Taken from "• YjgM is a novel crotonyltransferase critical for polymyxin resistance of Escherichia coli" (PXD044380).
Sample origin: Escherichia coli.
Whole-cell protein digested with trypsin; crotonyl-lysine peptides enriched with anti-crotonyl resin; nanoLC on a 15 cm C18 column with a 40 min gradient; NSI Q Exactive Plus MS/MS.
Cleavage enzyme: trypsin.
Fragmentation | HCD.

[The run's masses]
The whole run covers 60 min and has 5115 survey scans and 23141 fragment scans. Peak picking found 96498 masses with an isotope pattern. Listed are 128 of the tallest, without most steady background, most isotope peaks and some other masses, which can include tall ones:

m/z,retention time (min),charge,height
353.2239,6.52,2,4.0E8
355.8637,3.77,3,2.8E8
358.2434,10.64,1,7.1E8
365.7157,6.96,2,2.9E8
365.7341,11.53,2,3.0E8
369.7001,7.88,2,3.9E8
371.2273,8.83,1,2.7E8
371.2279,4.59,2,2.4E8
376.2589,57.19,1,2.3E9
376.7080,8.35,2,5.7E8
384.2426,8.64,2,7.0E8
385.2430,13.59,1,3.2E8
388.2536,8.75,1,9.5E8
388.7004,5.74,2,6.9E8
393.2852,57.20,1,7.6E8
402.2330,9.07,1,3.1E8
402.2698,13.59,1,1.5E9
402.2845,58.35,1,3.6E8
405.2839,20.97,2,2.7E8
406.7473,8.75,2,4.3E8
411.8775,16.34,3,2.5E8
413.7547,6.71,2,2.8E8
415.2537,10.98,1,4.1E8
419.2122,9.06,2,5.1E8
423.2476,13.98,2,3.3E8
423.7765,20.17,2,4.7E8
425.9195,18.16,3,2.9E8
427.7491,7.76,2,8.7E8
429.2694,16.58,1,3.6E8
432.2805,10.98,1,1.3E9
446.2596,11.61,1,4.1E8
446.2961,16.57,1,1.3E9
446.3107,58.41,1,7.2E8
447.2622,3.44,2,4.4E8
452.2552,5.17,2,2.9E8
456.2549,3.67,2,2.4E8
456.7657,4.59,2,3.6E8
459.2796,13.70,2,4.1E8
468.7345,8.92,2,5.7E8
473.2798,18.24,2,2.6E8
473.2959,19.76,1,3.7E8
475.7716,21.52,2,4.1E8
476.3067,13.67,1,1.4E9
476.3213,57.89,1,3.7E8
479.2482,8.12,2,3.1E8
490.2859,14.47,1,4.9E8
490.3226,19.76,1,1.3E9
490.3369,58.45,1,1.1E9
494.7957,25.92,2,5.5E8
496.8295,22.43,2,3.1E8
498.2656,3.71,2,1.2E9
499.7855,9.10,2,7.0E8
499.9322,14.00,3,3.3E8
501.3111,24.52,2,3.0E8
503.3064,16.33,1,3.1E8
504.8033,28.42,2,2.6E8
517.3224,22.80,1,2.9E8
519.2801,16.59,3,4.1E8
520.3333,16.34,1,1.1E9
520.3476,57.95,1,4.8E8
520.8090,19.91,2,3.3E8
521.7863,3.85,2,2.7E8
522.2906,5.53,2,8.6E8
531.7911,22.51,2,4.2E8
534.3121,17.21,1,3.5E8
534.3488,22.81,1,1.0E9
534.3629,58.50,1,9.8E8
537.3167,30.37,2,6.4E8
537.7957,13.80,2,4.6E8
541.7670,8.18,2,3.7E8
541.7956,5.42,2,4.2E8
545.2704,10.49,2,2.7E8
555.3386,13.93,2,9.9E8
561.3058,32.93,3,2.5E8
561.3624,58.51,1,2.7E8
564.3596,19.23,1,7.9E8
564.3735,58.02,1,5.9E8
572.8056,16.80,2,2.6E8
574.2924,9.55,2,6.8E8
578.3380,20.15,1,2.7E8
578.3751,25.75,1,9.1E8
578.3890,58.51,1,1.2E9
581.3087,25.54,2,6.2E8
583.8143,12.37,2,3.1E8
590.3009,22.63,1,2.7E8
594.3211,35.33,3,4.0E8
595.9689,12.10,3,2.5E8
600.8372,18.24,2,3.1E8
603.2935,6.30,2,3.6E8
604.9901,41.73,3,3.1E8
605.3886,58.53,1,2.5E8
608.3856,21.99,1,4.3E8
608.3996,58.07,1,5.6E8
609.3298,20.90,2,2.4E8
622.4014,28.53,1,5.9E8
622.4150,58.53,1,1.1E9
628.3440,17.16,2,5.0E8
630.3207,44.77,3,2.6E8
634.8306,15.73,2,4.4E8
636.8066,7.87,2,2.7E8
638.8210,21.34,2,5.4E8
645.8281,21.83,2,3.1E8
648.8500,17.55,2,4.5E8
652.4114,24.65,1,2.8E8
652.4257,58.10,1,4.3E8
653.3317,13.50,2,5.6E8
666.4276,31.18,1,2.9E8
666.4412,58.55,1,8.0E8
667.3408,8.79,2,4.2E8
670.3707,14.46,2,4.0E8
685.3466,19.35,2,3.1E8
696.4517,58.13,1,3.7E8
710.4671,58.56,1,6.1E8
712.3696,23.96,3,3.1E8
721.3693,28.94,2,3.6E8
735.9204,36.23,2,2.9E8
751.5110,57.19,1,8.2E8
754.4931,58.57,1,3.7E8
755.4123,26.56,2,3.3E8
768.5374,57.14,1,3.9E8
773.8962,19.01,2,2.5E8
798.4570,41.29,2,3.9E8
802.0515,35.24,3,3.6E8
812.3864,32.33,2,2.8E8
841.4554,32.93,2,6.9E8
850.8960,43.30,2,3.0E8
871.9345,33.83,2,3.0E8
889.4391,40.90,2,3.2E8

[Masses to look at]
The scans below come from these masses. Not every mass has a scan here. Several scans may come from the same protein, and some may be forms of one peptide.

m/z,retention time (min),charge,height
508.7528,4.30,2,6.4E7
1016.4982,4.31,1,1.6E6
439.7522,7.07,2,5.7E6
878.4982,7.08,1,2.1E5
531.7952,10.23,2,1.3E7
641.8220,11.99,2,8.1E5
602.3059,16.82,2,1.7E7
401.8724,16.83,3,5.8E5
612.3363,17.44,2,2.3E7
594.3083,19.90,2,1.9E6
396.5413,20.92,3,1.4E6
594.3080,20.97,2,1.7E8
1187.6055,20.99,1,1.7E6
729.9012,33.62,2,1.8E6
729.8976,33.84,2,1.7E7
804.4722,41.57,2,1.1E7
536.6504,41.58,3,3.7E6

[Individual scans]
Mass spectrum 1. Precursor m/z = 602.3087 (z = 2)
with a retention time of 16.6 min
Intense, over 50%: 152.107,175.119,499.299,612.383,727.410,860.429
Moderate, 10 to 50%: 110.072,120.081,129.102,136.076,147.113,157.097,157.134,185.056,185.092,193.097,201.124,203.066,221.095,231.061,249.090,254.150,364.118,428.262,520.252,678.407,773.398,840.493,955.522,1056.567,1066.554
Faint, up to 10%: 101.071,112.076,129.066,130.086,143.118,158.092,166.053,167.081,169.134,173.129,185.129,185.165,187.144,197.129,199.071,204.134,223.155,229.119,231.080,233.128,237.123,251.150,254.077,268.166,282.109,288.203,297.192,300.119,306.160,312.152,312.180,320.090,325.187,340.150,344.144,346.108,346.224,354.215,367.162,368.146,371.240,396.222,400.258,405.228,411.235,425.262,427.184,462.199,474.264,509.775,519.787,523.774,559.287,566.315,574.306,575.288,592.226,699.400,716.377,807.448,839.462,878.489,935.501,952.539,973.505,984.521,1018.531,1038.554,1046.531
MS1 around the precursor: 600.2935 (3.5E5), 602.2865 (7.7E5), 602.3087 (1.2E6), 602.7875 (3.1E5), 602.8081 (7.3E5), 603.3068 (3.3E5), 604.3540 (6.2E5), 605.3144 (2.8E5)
Assignment: M(+15.99)TDLDLAGK(+68.03)R
Probability: 0.99
Source protein: Phosphoglycerate kinase (pgk, P0A799)
Fragment annotation: y(6) = 727.410, y(5) = 612.383, y(4) = 499.299, y(1) = 175.119, y(3) = 428.262, y(8) = 955.522, y(7) = 840.493, b(2) = 249.090, b(3) = 364.118, a(2) = 221.095, y(9) = 1056.567, internal LA-28 = 157.134, internal DL-28 = 201.124, b(2)-64 = 185.092, internal GK(+68.03) = 254.150, internal AG = 129.066, b(3)-18 = 346.108, internal LA = 185.129, internal DLD = 344.144, y(3)-17 = 411.235, internal AG-28 = 101.071, internal AGK(+68.03) = 325.187, b(2)-18 = 231.080, y(1)-17 = 158.092, internal DL = 229.119, y(2)-17 = 354.215, b(5) = 592.226, y(9)-18 = 1038.554, y(9)-18^2+ = 519.787, y(2) = 371.240, b(3)-64 = 300.119

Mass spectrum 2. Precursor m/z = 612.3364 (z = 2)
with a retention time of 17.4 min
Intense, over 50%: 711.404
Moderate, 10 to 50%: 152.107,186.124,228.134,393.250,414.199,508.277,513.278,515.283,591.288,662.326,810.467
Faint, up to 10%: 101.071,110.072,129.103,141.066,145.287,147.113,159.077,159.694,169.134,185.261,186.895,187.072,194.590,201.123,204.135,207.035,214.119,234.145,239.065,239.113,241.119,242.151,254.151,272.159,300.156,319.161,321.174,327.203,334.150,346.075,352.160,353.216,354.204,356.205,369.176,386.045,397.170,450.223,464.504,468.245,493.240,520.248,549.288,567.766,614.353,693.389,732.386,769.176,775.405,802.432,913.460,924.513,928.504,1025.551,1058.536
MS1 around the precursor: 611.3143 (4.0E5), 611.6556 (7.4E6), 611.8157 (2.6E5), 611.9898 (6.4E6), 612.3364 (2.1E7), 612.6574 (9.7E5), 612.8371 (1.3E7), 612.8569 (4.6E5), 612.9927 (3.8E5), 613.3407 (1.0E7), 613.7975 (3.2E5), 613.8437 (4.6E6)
Assignment: ADLNVPVK(+68.03)DGK
Probability: 0.99
Source protein: Phosphoglycerate kinase (pgk, P0A799)
Fragment annotation: y(6) = 711.404, internal LN = 228.134, y(4) = 515.283, internal PVK(+68.03) = 393.250, internal PVK(+68.03)D = 508.277, b(4) = 414.199, y(7) = 810.467, y(2)-18 = 186.124, y(8) = 924.513, y(2) = 204.135, internal NV = 214.119, y(3) = 319.161, y(5) = 614.353, b(2) = 187.072, internal K(+68.03)DG = 369.176, y(1)-18 = 129.103, y(6)^2+ = 356.205, internal VK(+68.03)DG = 468.245, b(3) = 300.156, b(4)-17 = 397.170, y(6)-18 = 693.389, a(2) = 159.077, internal LNV = 327.203, y(1) = 147.113, a(3) = 272.159

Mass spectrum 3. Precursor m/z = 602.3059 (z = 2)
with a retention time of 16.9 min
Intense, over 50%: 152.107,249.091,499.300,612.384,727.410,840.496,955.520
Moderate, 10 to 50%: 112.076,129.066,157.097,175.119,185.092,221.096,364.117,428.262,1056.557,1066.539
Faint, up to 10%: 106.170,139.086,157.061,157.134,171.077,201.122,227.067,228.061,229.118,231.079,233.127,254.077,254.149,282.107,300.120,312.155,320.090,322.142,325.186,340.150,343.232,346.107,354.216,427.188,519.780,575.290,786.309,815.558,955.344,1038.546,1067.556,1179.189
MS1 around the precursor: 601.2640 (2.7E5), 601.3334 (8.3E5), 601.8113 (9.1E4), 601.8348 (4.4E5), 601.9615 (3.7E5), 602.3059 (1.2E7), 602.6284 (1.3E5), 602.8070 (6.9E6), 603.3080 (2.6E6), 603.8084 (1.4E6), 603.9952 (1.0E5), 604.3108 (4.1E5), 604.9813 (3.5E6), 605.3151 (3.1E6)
Same precursor as scan 1 and at about the same time. The peaks in common include that scan's b(3), y(1), y(3), y(4), y(5), y(6), y(7) and y(8).
Assignment: M(+15.99)TDLDLAGK(+68.03)R
Probability: 0.99
Source protein: Phosphoglycerate kinase (pgk, P0A799)
Fragment annotation: y(6) = 727.410, y(4) = 499.300, y(5) = 612.384, y(8) = 955.520, b(2) = 249.091, y(7) = 840.496, y(3) = 428.262, y(1) = 175.119, b(3) = 364.117, a(2) = 221.096, internal AG = 129.066, b(2)-64 = 185.092, b(2)-18 = 231.079, b(3)-18 = 346.107, b(3)-64 = 300.120, y(9)-18^2+ = 519.780, internal GK(+68.03) = 254.149, internal DL-28 = 201.122, internal AGK(+68.03) = 325.186, internal DL = 229.118, y(2)-17 = 354.216

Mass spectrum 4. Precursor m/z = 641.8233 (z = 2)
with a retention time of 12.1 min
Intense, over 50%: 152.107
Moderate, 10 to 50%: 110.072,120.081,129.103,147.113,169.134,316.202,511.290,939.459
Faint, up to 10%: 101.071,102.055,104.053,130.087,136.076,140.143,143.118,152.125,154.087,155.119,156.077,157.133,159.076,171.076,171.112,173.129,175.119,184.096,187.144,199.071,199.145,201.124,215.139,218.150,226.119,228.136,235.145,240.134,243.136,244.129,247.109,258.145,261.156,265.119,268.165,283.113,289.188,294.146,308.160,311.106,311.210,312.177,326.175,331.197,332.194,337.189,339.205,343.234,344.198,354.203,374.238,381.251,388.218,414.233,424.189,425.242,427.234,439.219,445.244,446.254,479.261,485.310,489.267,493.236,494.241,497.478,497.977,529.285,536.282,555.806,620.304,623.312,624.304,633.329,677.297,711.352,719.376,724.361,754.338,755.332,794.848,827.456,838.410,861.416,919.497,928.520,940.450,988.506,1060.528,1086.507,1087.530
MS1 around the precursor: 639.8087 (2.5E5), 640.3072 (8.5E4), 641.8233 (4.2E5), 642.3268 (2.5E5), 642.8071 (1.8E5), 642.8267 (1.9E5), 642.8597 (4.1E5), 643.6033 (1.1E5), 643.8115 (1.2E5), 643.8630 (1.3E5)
Assignment: K(+68.03)FTNTSGFANK
Probability: 0.90
Source protein: Outer membrane porin F (ompF, P02931)
Fragment annotation: a(2) = 316.202, y(1)-18 = 129.103, y(9) = 939.459, imm F = 120.081, y(1) = 147.113, a(1) = 169.134, y(1)-17 = 130.087, y(2) = 261.156, b(2) = 344.198, y(8) = 838.410, y(3) = 332.194, b(3) = 445.244, y(10) = 1086.507, y(6) = 623.312, y(5) = 536.282, y(2)-17 = 244.129, y(7) = 724.361, b(3)-18 = 427.234, y(4) = 479.261

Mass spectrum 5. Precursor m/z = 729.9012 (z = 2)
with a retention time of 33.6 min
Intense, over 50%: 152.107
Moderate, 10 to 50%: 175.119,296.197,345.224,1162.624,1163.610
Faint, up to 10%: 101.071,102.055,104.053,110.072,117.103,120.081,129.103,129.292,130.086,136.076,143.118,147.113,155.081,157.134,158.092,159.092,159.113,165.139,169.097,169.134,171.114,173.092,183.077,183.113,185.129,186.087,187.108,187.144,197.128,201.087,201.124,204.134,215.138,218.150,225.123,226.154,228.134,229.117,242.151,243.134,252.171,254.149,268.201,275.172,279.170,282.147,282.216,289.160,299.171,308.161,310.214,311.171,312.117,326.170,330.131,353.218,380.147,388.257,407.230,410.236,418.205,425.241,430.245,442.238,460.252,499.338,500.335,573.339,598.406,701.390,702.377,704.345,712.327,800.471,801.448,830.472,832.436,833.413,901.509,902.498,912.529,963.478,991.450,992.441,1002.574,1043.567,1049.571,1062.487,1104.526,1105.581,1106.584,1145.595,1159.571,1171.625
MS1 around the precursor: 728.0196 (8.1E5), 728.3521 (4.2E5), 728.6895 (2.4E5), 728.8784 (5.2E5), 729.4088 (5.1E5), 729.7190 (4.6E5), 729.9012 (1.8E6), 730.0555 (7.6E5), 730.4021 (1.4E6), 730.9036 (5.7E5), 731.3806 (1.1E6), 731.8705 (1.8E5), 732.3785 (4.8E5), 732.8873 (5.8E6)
Assignment: SVIK(+68.03)MTDLDLAGK
Probability: 0.90
Source protein: Phosphoglycerate kinase (pgk, P0A799)
Fragment annotation: y(1)-18 = 129.103, y(9) = 963.478, a(2) = 159.113, b(2) = 187.108, y(8) = 832.436, y(2) = 204.134, y(1) = 147.113, y(3) = 275.172, imm M = 104.053, y(1)-17 = 130.086, y(4) = 388.257, b(2)-18 = 169.097

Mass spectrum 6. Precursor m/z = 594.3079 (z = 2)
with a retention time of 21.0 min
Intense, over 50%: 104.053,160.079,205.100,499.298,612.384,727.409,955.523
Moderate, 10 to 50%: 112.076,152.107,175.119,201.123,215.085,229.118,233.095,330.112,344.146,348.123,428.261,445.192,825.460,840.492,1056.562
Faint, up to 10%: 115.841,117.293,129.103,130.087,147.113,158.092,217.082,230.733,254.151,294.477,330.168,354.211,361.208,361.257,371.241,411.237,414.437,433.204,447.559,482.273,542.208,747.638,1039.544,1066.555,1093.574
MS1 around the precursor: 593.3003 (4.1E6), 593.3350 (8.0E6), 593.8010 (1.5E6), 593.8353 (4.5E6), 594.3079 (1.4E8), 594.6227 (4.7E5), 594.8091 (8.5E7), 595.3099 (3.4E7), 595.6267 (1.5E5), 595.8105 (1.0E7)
Compared with scan 3, this peptide measures about 16.00 Da lighter. Recurring here: scan 3's y(1), y(3), y(4), y(5), y(6), y(7) and y(8). Moved by the same mass: that scan's b(2) to 233.095, b(3) to 348.123.
Assignment: MTDLDLAGK(+68.03)R
Probability: 0.99
Source protein: Phosphoglycerate kinase (pgk, P0A799)
Fragment annotation: y(5) = 612.384, y(6) = 727.409, y(8) = 955.523, imm M = 104.053, y(4) = 499.298, a(2) = 205.100, y(3) = 428.261, b(3) = 348.123, y(7) = 840.492, y(9) = 1056.562, y(1) = 175.119, b(3)-18 = 330.112, b(2) = 233.095, b(2)-18 = 215.085, internal DLD = 344.146, internal DL = 229.118, internal DL-28 = 201.123, internal TDLD = 445.192, internal TD = 217.082, y(3)-17 = 411.237, internal GK(+68.03) = 254.151, y(4)-17 = 482.273, y(1)-17 = 158.092, y(9)-17 = 1039.544, y(2)-17 = 354.211, y(2) = 371.241, internal TDL = 330.168

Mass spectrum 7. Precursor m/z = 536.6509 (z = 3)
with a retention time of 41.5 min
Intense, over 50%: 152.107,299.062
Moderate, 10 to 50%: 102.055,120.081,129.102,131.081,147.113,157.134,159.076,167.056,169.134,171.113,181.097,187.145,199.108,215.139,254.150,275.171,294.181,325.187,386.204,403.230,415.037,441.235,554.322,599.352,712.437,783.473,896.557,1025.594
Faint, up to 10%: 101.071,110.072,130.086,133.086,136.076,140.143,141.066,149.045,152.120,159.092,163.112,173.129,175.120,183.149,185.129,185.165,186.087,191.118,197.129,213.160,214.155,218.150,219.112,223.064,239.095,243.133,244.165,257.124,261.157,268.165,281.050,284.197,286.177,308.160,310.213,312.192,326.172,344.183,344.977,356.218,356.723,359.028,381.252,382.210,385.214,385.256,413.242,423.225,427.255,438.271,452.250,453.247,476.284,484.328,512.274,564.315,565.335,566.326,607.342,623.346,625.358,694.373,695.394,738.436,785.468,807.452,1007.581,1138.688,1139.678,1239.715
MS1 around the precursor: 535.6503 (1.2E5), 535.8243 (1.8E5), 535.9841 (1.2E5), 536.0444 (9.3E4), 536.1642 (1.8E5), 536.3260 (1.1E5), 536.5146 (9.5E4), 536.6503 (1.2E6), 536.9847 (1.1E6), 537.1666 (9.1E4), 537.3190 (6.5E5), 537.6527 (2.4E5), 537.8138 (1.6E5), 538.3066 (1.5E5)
Assignment: ASLPTIELALK(+68.03)QGAK
Probability: 0.99
Source protein: Phosphoglycerate kinase (pgk, P0A799)
Fragment annotation: y(5) = 599.352, y(6) = 712.437, y(7) = 783.473, internal PTIE = 441.235, y(4) = 403.230, y(3) = 275.171, y(4)-17 = 386.204, y(8) = 896.557, internal LPT-18 = 294.181, b(3)-18 = 254.150, imm E = 102.055, y(1) = 147.113, y(1)-18 = 129.102, b(2) = 159.076, internal PTIEL = 554.322, y(9) = 1025.594, a(2) = 131.081, b(7)-18 = 694.373, y(1)-17 = 130.086, internal LPT = 312.192, y(10) = 1138.688, internal PTIELA = 625.358, b(6)-18 = 565.335, y(6)^2+ = 356.723, internal ALK(+68.03) = 381.252, a(3) = 244.165, y(2) = 218.150, b(5)-18 = 452.250, b(2)-18 = 141.066, internal K(+68.03)QG = 382.210, internal K(+68.03)QGA = 453.247, internal LK(+68.03)Q = 438.271, internal QGA = 257.124, internal TIE-18 = 326.172, internal IELA = 427.255, internal IEL = 356.218, imm Q = 101.071, y(9)-18 = 1007.581, internal TIE = 344.183

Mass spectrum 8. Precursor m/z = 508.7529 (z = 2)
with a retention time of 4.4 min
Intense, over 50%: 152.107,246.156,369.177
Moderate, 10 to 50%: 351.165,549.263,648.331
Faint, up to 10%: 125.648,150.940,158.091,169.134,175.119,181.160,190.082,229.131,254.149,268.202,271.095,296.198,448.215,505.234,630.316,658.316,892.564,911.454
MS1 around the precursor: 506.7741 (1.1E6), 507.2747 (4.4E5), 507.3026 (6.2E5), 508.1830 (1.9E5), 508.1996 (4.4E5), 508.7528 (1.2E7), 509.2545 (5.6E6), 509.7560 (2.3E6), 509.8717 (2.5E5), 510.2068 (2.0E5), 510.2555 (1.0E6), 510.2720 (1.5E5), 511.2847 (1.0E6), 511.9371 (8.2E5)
Assignment: DGK(+68.03)VTSDAR
Probability: 0.99
Source protein: Phosphoglycerate kinase (pgk, P0A799)
Fragment annotation: b(3) = 369.177, y(2) = 246.156, y(6) = 648.331, y(5) = 549.263, b(3)-18 = 351.165, y(1) = 175.119, y(4) = 448.215, internal K(+68.03)V-28 = 268.202, y(2)-17 = 229.131, y(6)-18 = 630.316, internal GK(+68.03) = 254.149, internal K(+68.03)V = 296.198, y(1)-17 = 158.091

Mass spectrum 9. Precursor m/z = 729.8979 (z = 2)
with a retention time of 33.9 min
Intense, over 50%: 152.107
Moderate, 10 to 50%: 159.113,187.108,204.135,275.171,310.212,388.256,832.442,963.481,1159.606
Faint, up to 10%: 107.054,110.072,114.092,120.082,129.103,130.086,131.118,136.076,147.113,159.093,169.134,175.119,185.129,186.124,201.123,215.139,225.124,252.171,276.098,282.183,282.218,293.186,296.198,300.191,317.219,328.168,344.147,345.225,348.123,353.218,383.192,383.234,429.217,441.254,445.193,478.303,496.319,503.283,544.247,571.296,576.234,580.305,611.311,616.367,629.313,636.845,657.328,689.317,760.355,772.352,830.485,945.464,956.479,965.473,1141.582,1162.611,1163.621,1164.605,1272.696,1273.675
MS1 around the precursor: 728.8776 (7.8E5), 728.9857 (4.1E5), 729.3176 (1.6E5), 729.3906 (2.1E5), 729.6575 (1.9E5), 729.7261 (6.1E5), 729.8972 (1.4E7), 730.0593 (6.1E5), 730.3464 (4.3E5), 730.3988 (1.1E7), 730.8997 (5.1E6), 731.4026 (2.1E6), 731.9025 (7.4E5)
The same precursor as scan 5 and at about the same time. The peaks in common include that scan's b(2), y(1), y(2), y(3), y(4), y(8) and y(9).
Assignment: SVIK(+68.03)MTDLDLAGK
Probability: 0.99
Source protein: Phosphoglycerate kinase (pgk, P0A799)
Fragment annotation: y(9) = 963.481, a(2) = 159.113, b(2) = 187.108, y(8) = 832.442, internal IK(+68.03) = 310.212, y(3) = 275.171, y(2) = 204.135, y(10) = 1159.606, y(4) = 388.256, y(5) = 503.283, y(6) = 616.367, y(1)-18 = 129.103, y(10)^2+ = 580.305, b(4) = 496.319, y(11) = 1272.696, y(1) = 147.113, internal TDLD = 445.193, y(10)-18^2+ = 571.296, y(2)-18 = 186.124, internal K(+68.03)M = 328.168, y(9)-18 = 945.464, internal IK(+68.03)-28 = 282.218, b(3) = 300.191, y(11)^2+ = 636.845, internal K(+68.03)MT = 429.217, internal IK(+68.03)M = 441.254, b(3)-18 = 282.183, internal MTD = 348.123, internal DLD = 344.147, b(4)-18 = 478.303, y(1)-17 = 130.086, internal LA = 185.129, internal K(+68.03)MTD = 544.247

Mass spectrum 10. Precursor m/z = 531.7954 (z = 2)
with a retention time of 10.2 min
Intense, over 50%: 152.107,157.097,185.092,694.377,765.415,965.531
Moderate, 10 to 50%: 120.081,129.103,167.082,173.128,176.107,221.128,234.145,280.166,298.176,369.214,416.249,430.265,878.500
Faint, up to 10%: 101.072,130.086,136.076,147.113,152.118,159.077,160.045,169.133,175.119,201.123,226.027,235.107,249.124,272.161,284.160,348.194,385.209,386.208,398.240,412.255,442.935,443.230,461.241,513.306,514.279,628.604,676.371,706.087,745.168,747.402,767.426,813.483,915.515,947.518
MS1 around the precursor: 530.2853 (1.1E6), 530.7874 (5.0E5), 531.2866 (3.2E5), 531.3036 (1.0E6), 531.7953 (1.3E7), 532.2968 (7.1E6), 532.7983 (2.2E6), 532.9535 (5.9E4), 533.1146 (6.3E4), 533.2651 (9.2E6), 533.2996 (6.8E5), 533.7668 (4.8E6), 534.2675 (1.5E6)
Assignment: PSIAYTK(+68.03)SK
Probability: 0.90
Source protein: Outer membrane porin F (ompF, P02931)
Fragment annotation: b(2) = 185.092, y(6) = 765.415, y(8) = 965.531, a(2) = 157.097, y(5) = 694.377, b(2)-18 = 167.082, y(3) = 430.265, b(3)-18 = 280.166, y(7) = 878.500, b(3) = 298.176, y(2) = 234.145, b(4) = 369.214, internal SI-28 = 173.128, y(1)-18 = 129.103, internal TK(+68.03)S = 385.209, y(5)-18 = 676.371, internal YTK(+68.03)-18 = 443.230, imm Y = 136.076, y(1) = 147.113, y(8)-18 = 947.518, internal SI = 201.123, internal SIA = 272.161, y(6)-18 = 747.402, y(1)-17 = 130.086, internal IAY = 348.194, internal K(+68.03)S = 284.160, y(3)-18 = 412.255, internal YTK(+68.03) = 461.241, y(4)-18 = 513.306, internal AY = 235.107

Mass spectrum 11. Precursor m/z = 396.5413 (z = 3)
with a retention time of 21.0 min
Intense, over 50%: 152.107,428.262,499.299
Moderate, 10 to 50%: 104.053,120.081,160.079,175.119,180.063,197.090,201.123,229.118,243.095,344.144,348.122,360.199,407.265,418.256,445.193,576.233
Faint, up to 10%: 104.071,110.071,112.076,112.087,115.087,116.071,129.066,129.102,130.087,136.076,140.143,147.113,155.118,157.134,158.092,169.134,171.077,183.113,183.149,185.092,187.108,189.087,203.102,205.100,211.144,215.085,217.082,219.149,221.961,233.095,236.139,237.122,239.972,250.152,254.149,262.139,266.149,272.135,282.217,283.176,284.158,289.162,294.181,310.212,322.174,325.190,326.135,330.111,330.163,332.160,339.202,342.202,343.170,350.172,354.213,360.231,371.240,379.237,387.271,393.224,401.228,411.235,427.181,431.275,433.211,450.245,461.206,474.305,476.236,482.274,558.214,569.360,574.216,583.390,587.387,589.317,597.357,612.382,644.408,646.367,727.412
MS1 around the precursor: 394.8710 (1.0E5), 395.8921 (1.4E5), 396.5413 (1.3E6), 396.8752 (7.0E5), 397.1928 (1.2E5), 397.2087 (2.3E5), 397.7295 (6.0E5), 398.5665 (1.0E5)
The same neutral mass as scan 6, at another charge and at about the same time. Recurring here: scan 6's b(2), b(3), y(1), y(2), y(3), y(4), y(5) and y(6).
Assignment: MTDLDLAGK(+68.03)R
Probability: 0.99
Source protein: Phosphoglycerate kinase (pgk, P0A799)
Fragment annotation: y(3) = 428.262, y(4) = 499.299, y(1) = 175.119, b(3) = 348.122, imm M = 104.053, b(5) = 576.233, internal DLD = 344.144, internal TDLD = 445.193, b(2) = 233.095, a(2) = 205.100, b(3)-18 = 330.111, y(1)-17 = 158.092, y(2) = 371.240, y(5) = 612.382, a(4) = 433.211, y(3)-17 = 411.235, b(4) = 461.206, imm R-17 = 112.087, y(4)^2+ = 250.152, y(2)-17 = 354.213, internal TDL = 330.163, y(4)-17 = 482.274, y(6) = 727.412, b(2)-18 = 215.085, internal LDL = 342.202
Likely interfering peptide: FGLSLVR, 2+, precursor 396.24. Ions: y(3) = 387.271, y(4) = 474.305, y(5) = 587.387, y(6) = 644.408

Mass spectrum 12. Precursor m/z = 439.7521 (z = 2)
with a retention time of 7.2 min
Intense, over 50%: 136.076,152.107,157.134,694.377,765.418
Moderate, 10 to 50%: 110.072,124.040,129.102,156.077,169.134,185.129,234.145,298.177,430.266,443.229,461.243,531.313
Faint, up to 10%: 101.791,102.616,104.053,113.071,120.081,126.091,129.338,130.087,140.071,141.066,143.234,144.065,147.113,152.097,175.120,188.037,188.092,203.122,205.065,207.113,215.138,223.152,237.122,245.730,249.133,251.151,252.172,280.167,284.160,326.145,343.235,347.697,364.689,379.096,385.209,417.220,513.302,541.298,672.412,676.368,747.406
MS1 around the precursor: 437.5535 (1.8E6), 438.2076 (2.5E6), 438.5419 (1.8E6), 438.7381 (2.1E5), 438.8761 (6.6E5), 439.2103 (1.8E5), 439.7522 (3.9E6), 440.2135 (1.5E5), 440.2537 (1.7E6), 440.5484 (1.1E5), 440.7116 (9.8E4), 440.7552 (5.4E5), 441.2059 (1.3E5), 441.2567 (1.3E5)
Relative to scan 10, this peptide measures about 184.09 Da lighter. The peaks in common include scan 10's y(1), y(2), y(3), y(5) and y(6). Moved by the same mass: scan 10's b(4) to 185.129 (b(2) here).
Assignment: IAYTK(+68.03)SK
Probability: 0.90
Source protein: Outer membrane porin F (ompF, P02931)
Fragment annotation: a(2) = 157.134, y(6) = 765.418, y(5) = 694.377, imm Y = 136.076, y(4) = 531.313, y(3) = 430.266, b(2) = 185.129, y(2) = 234.145, internal YTK(+68.03)-18 = 443.229, y(1)-18 = 129.102, internal TK(+68.03) = 298.177, internal YTK(+68.03) = 461.243, y(1) = 147.113, y(5)-18 = 676.368, y(6)-18 = 747.406, internal TK(+68.03)S = 385.209, internal K(+68.03)S = 284.160, y(5)^2+ = 347.697, y(4)-18 = 513.302, internal TK(+68.03)-18 = 280.167, y(1)-17 = 130.087

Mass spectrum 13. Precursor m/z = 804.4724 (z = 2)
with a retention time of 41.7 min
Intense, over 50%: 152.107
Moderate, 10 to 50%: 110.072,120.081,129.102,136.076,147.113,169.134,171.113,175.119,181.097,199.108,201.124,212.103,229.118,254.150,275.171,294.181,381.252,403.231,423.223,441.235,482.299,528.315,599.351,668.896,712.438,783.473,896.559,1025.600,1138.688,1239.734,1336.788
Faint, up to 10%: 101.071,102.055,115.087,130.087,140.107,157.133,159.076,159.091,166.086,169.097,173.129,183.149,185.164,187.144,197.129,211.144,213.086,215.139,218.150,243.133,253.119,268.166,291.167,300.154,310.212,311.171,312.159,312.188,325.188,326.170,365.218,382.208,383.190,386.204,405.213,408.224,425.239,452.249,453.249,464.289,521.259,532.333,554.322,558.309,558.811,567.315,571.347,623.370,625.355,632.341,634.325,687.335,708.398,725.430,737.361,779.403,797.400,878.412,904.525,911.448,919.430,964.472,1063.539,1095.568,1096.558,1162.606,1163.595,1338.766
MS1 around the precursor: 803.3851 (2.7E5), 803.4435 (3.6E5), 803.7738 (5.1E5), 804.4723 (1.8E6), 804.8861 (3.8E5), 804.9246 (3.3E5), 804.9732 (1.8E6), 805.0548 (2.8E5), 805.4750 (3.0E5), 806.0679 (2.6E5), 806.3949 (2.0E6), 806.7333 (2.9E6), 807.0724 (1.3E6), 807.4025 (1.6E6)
The same neutral mass as scan 7, at another charge and at about the same time. Shared peaks include scan 7's y(3), y(4), y(5), y(6), y(7), y(8), y(9) and y(10).
Assignment: ASLPTIELALK(+68.03)QGAK
Probability: 0.99
Source protein: Phosphoglycerate kinase (pgk, P0A799)
Fragment annotation: y(9) = 1025.600, y(7) = 783.473, y(8) = 896.559, y(5) = 599.351, y(1)-18 = 129.102, y(2)-17 = 201.124, b(3)-18 = 254.150, y(6) = 712.438, y(1) = 147.113, y(12) = 1336.788, internal PTIE = 441.235, y(10) = 1138.688, y(4) = 403.231, internal ALK(+68.03) = 381.252, y(11) = 1239.734, y(3) = 275.171, y(12)^2+ = 668.896, y(1)-17 = 130.087, imm Q = 101.071, internal PTIEL = 554.322, internal PTIELA = 625.355, b(2) = 159.076, y(4)-17 = 386.204, y(2) = 218.150, internal K(+68.03)QG = 382.208, imm E = 102.055, internal K(+68.03)QGA = 453.249, b(5)-18 = 452.249

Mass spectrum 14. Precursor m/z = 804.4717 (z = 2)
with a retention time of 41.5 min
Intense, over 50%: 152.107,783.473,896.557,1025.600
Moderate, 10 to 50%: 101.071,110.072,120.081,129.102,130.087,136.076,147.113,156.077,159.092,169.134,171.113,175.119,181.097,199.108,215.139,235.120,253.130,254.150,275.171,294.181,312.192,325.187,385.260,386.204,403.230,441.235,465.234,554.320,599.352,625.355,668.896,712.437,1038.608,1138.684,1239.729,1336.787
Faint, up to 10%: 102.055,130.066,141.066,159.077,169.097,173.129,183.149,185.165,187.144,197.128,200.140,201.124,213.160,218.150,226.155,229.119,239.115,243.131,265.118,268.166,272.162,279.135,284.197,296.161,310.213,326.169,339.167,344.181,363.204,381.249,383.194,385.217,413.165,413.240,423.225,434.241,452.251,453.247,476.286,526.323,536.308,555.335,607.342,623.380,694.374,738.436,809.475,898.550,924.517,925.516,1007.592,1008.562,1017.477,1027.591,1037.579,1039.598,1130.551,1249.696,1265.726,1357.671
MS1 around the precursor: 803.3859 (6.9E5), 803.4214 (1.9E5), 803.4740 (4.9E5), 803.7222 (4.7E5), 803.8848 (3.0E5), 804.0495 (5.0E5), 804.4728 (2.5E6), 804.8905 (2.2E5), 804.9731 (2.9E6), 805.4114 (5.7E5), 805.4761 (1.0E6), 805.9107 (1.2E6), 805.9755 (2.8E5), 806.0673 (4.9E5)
The same precursor as scan 13 and at about the same time. The peaks in common include that scan's y(6), y(7), y(8), y(9), y(10), y(11), y(12) and y(12)^2+.
Assignment: ASLPTIELALK(+68.03)QGAK
Probability: 0.99
Source protein: Phosphoglycerate kinase (pgk, P0A799)
Fragment annotation: y(7) = 783.473, y(9) = 1025.600, y(8) = 896.557, internal PT = 199.108, y(5) = 599.352, y(12) = 1336.787, internal PTIE = 441.235, y(6) = 712.437, b(3)-18 = 254.150, internal PT-18 = 181.097, y(10) = 1138.684, internal PT-28 = 171.113, internal LPT-18 = 294.181, y(4) = 403.230, y(11) = 1239.729, y(3) = 275.171, y(1) = 147.113, y(12)^2+ = 668.896, y(1)-18 = 129.102, internal LPT = 312.192, y(4)-17 = 386.204, internal PTIEL = 554.320, internal PTIELA = 625.355, internal K(+68.03)Q = 325.187, y(1)-17 = 130.087, internal TI = 215.139, imm Q = 101.071, b(5)-18 = 452.251, internal TI-28 = 187.144, b(2) = 159.077, y(2)-17 = 201.124, y(9)-18 = 1007.592, internal TIE-18 = 326.169, b(2)-18 = 141.066, internal TI-18 = 197.128, internal LK(+68.03) = 310.213, y(4)-18 = 385.217, y(2) = 218.150, internal ALK(+68.03) = 381.249, b(7)-18 = 694.374, internal K(+68.03)QGA = 453.247, b(3) = 272.162, y(2)-18 = 200.140, imm E = 102.055, internal TIE = 344.181

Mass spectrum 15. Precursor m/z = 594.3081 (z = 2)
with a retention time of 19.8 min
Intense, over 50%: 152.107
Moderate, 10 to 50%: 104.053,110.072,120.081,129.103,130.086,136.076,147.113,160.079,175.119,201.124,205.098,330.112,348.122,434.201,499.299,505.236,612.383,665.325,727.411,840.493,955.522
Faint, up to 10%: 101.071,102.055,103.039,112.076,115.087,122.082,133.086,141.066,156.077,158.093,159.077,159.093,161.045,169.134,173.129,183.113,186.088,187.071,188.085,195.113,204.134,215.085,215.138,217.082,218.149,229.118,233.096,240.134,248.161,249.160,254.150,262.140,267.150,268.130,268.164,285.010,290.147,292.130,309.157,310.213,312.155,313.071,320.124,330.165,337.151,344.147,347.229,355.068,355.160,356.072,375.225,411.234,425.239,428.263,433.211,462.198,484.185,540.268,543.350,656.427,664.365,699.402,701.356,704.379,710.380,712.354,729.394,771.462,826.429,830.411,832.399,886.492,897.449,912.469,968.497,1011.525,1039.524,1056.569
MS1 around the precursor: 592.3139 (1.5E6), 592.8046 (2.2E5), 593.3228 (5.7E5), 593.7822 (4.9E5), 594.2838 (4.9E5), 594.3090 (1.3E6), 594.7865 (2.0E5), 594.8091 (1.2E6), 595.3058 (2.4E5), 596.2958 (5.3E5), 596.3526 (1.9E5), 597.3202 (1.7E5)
The same precursor as scan 6. The peaks in common include scan 6's y(1), y(3), y(4), y(5), y(6), y(7), y(8) and y(9).
Assignment: MTDLDLAGK(+68.03)R
Probability: 0.99
Source protein: Phosphoglycerate kinase (pgk, P0A799)
Fragment annotation: y(6) = 727.411, imm M = 104.053, y(5) = 612.383, y(1) = 175.119, y(4) = 499.299, b(3) = 348.122, y(8) = 955.522, y(7) = 840.493, b(3)-18 = 330.112, a(2) = 205.098, b(2) = 233.096, y(3) = 428.263, y(9) = 1056.569, b(2)-18 = 215.085, y(6)-17 = 710.380, internal DLD = 344.147, y(1)-17 = 158.093, y(3)-17 = 411.234, a(3) = 320.124, internal TDL-18 = 312.155, internal TDL = 330.165

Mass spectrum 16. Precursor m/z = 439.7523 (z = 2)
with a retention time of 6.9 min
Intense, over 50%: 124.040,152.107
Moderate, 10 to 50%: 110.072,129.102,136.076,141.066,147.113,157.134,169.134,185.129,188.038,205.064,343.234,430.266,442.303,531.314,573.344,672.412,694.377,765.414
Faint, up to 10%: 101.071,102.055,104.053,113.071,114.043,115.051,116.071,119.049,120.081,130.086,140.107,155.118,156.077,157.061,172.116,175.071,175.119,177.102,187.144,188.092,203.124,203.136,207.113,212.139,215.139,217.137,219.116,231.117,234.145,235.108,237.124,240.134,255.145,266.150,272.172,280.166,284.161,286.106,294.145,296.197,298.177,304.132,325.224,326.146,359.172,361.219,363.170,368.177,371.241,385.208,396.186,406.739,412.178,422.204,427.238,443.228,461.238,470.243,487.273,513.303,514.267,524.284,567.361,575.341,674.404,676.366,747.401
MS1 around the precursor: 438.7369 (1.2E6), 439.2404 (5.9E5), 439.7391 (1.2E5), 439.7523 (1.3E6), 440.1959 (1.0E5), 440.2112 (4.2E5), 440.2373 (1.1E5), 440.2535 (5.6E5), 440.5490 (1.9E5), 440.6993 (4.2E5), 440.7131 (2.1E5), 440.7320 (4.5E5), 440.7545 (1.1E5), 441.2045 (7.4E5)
The same precursor as scan 12 and at about the same time. Recurring here: that scan's b(2), y(1), y(2), y(3), y(4), y(5) and y(6).
Assignment: IAYTK(+68.03)SK
Probability: 0.90
Source protein: Outer membrane porin F (ompF, P02931)
Fragment annotation: imm Y = 136.076, a(2) = 157.134, y(6) = 765.414, y(5) = 694.377, y(4) = 531.314, y(3) = 430.266, b(2) = 185.129, y(1)-18 = 129.102, y(1) = 147.113, y(1)-17 = 130.086, internal YTK(+68.03)-18 = 443.228, y(2) = 234.145, y(5)-18 = 676.366, y(6)-18 = 747.401, internal TK(+68.03)S = 385.208, internal YTK(+68.03) = 461.238, y(4)-18 = 513.303

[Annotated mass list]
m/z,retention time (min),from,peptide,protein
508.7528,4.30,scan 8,DGK(+68.03)VTSDAR,pgk
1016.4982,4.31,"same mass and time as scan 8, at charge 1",DGK(+68.03)VTSDAR,pgk
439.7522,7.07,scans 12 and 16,IAYTK(+68.03)SK,ompF
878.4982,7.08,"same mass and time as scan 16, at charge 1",IAYTK(+68.03)SK,ompF
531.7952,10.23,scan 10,PSIAYTK(+68.03)SK,ompF
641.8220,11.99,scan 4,K(+68.03)FTNTSGFANK,ompF
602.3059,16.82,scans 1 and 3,M(+15.99)TDLDLAGK(+68.03)R,pgk
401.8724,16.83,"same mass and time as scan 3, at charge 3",M(+15.99)TDLDLAGK(+68.03)R,pgk
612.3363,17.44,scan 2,ADLNVPVK(+68.03)DGK,pgk
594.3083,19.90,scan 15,MTDLDLAGK(+68.03)R,pgk
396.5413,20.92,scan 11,MTDLDLAGK(+68.03)R,pgk
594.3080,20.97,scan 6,MTDLDLAGK(+68.03)R,pgk
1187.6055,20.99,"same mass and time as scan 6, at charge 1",MTDLDLAGK(+68.03)R,pgk
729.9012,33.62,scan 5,SVIK(+68.03)MTDLDLAGK,pgk
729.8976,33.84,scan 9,SVIK(+68.03)MTDLDLAGK,pgk
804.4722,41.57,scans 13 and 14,ASLPTIELALK(+68.03)QGAK,pgk
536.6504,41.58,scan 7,ASLPTIELALK(+68.03)QGAK,pgk

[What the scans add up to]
- Scans 1, 2, 3, 5, 6, 7, 8, 9, 11, 13, 14 and 15: 5 peptides of Phosphoglycerate kinase (pgk, P0A799). These scans cover residues 2-15, 20-36 and 39-53 of its 387 residues.
- Scans 4, 10, 12 and 16: 3 peptides of Outer membrane porin F (ompF, P02931). These scans cover residues 265-275 and 293-301 of its 362 residues.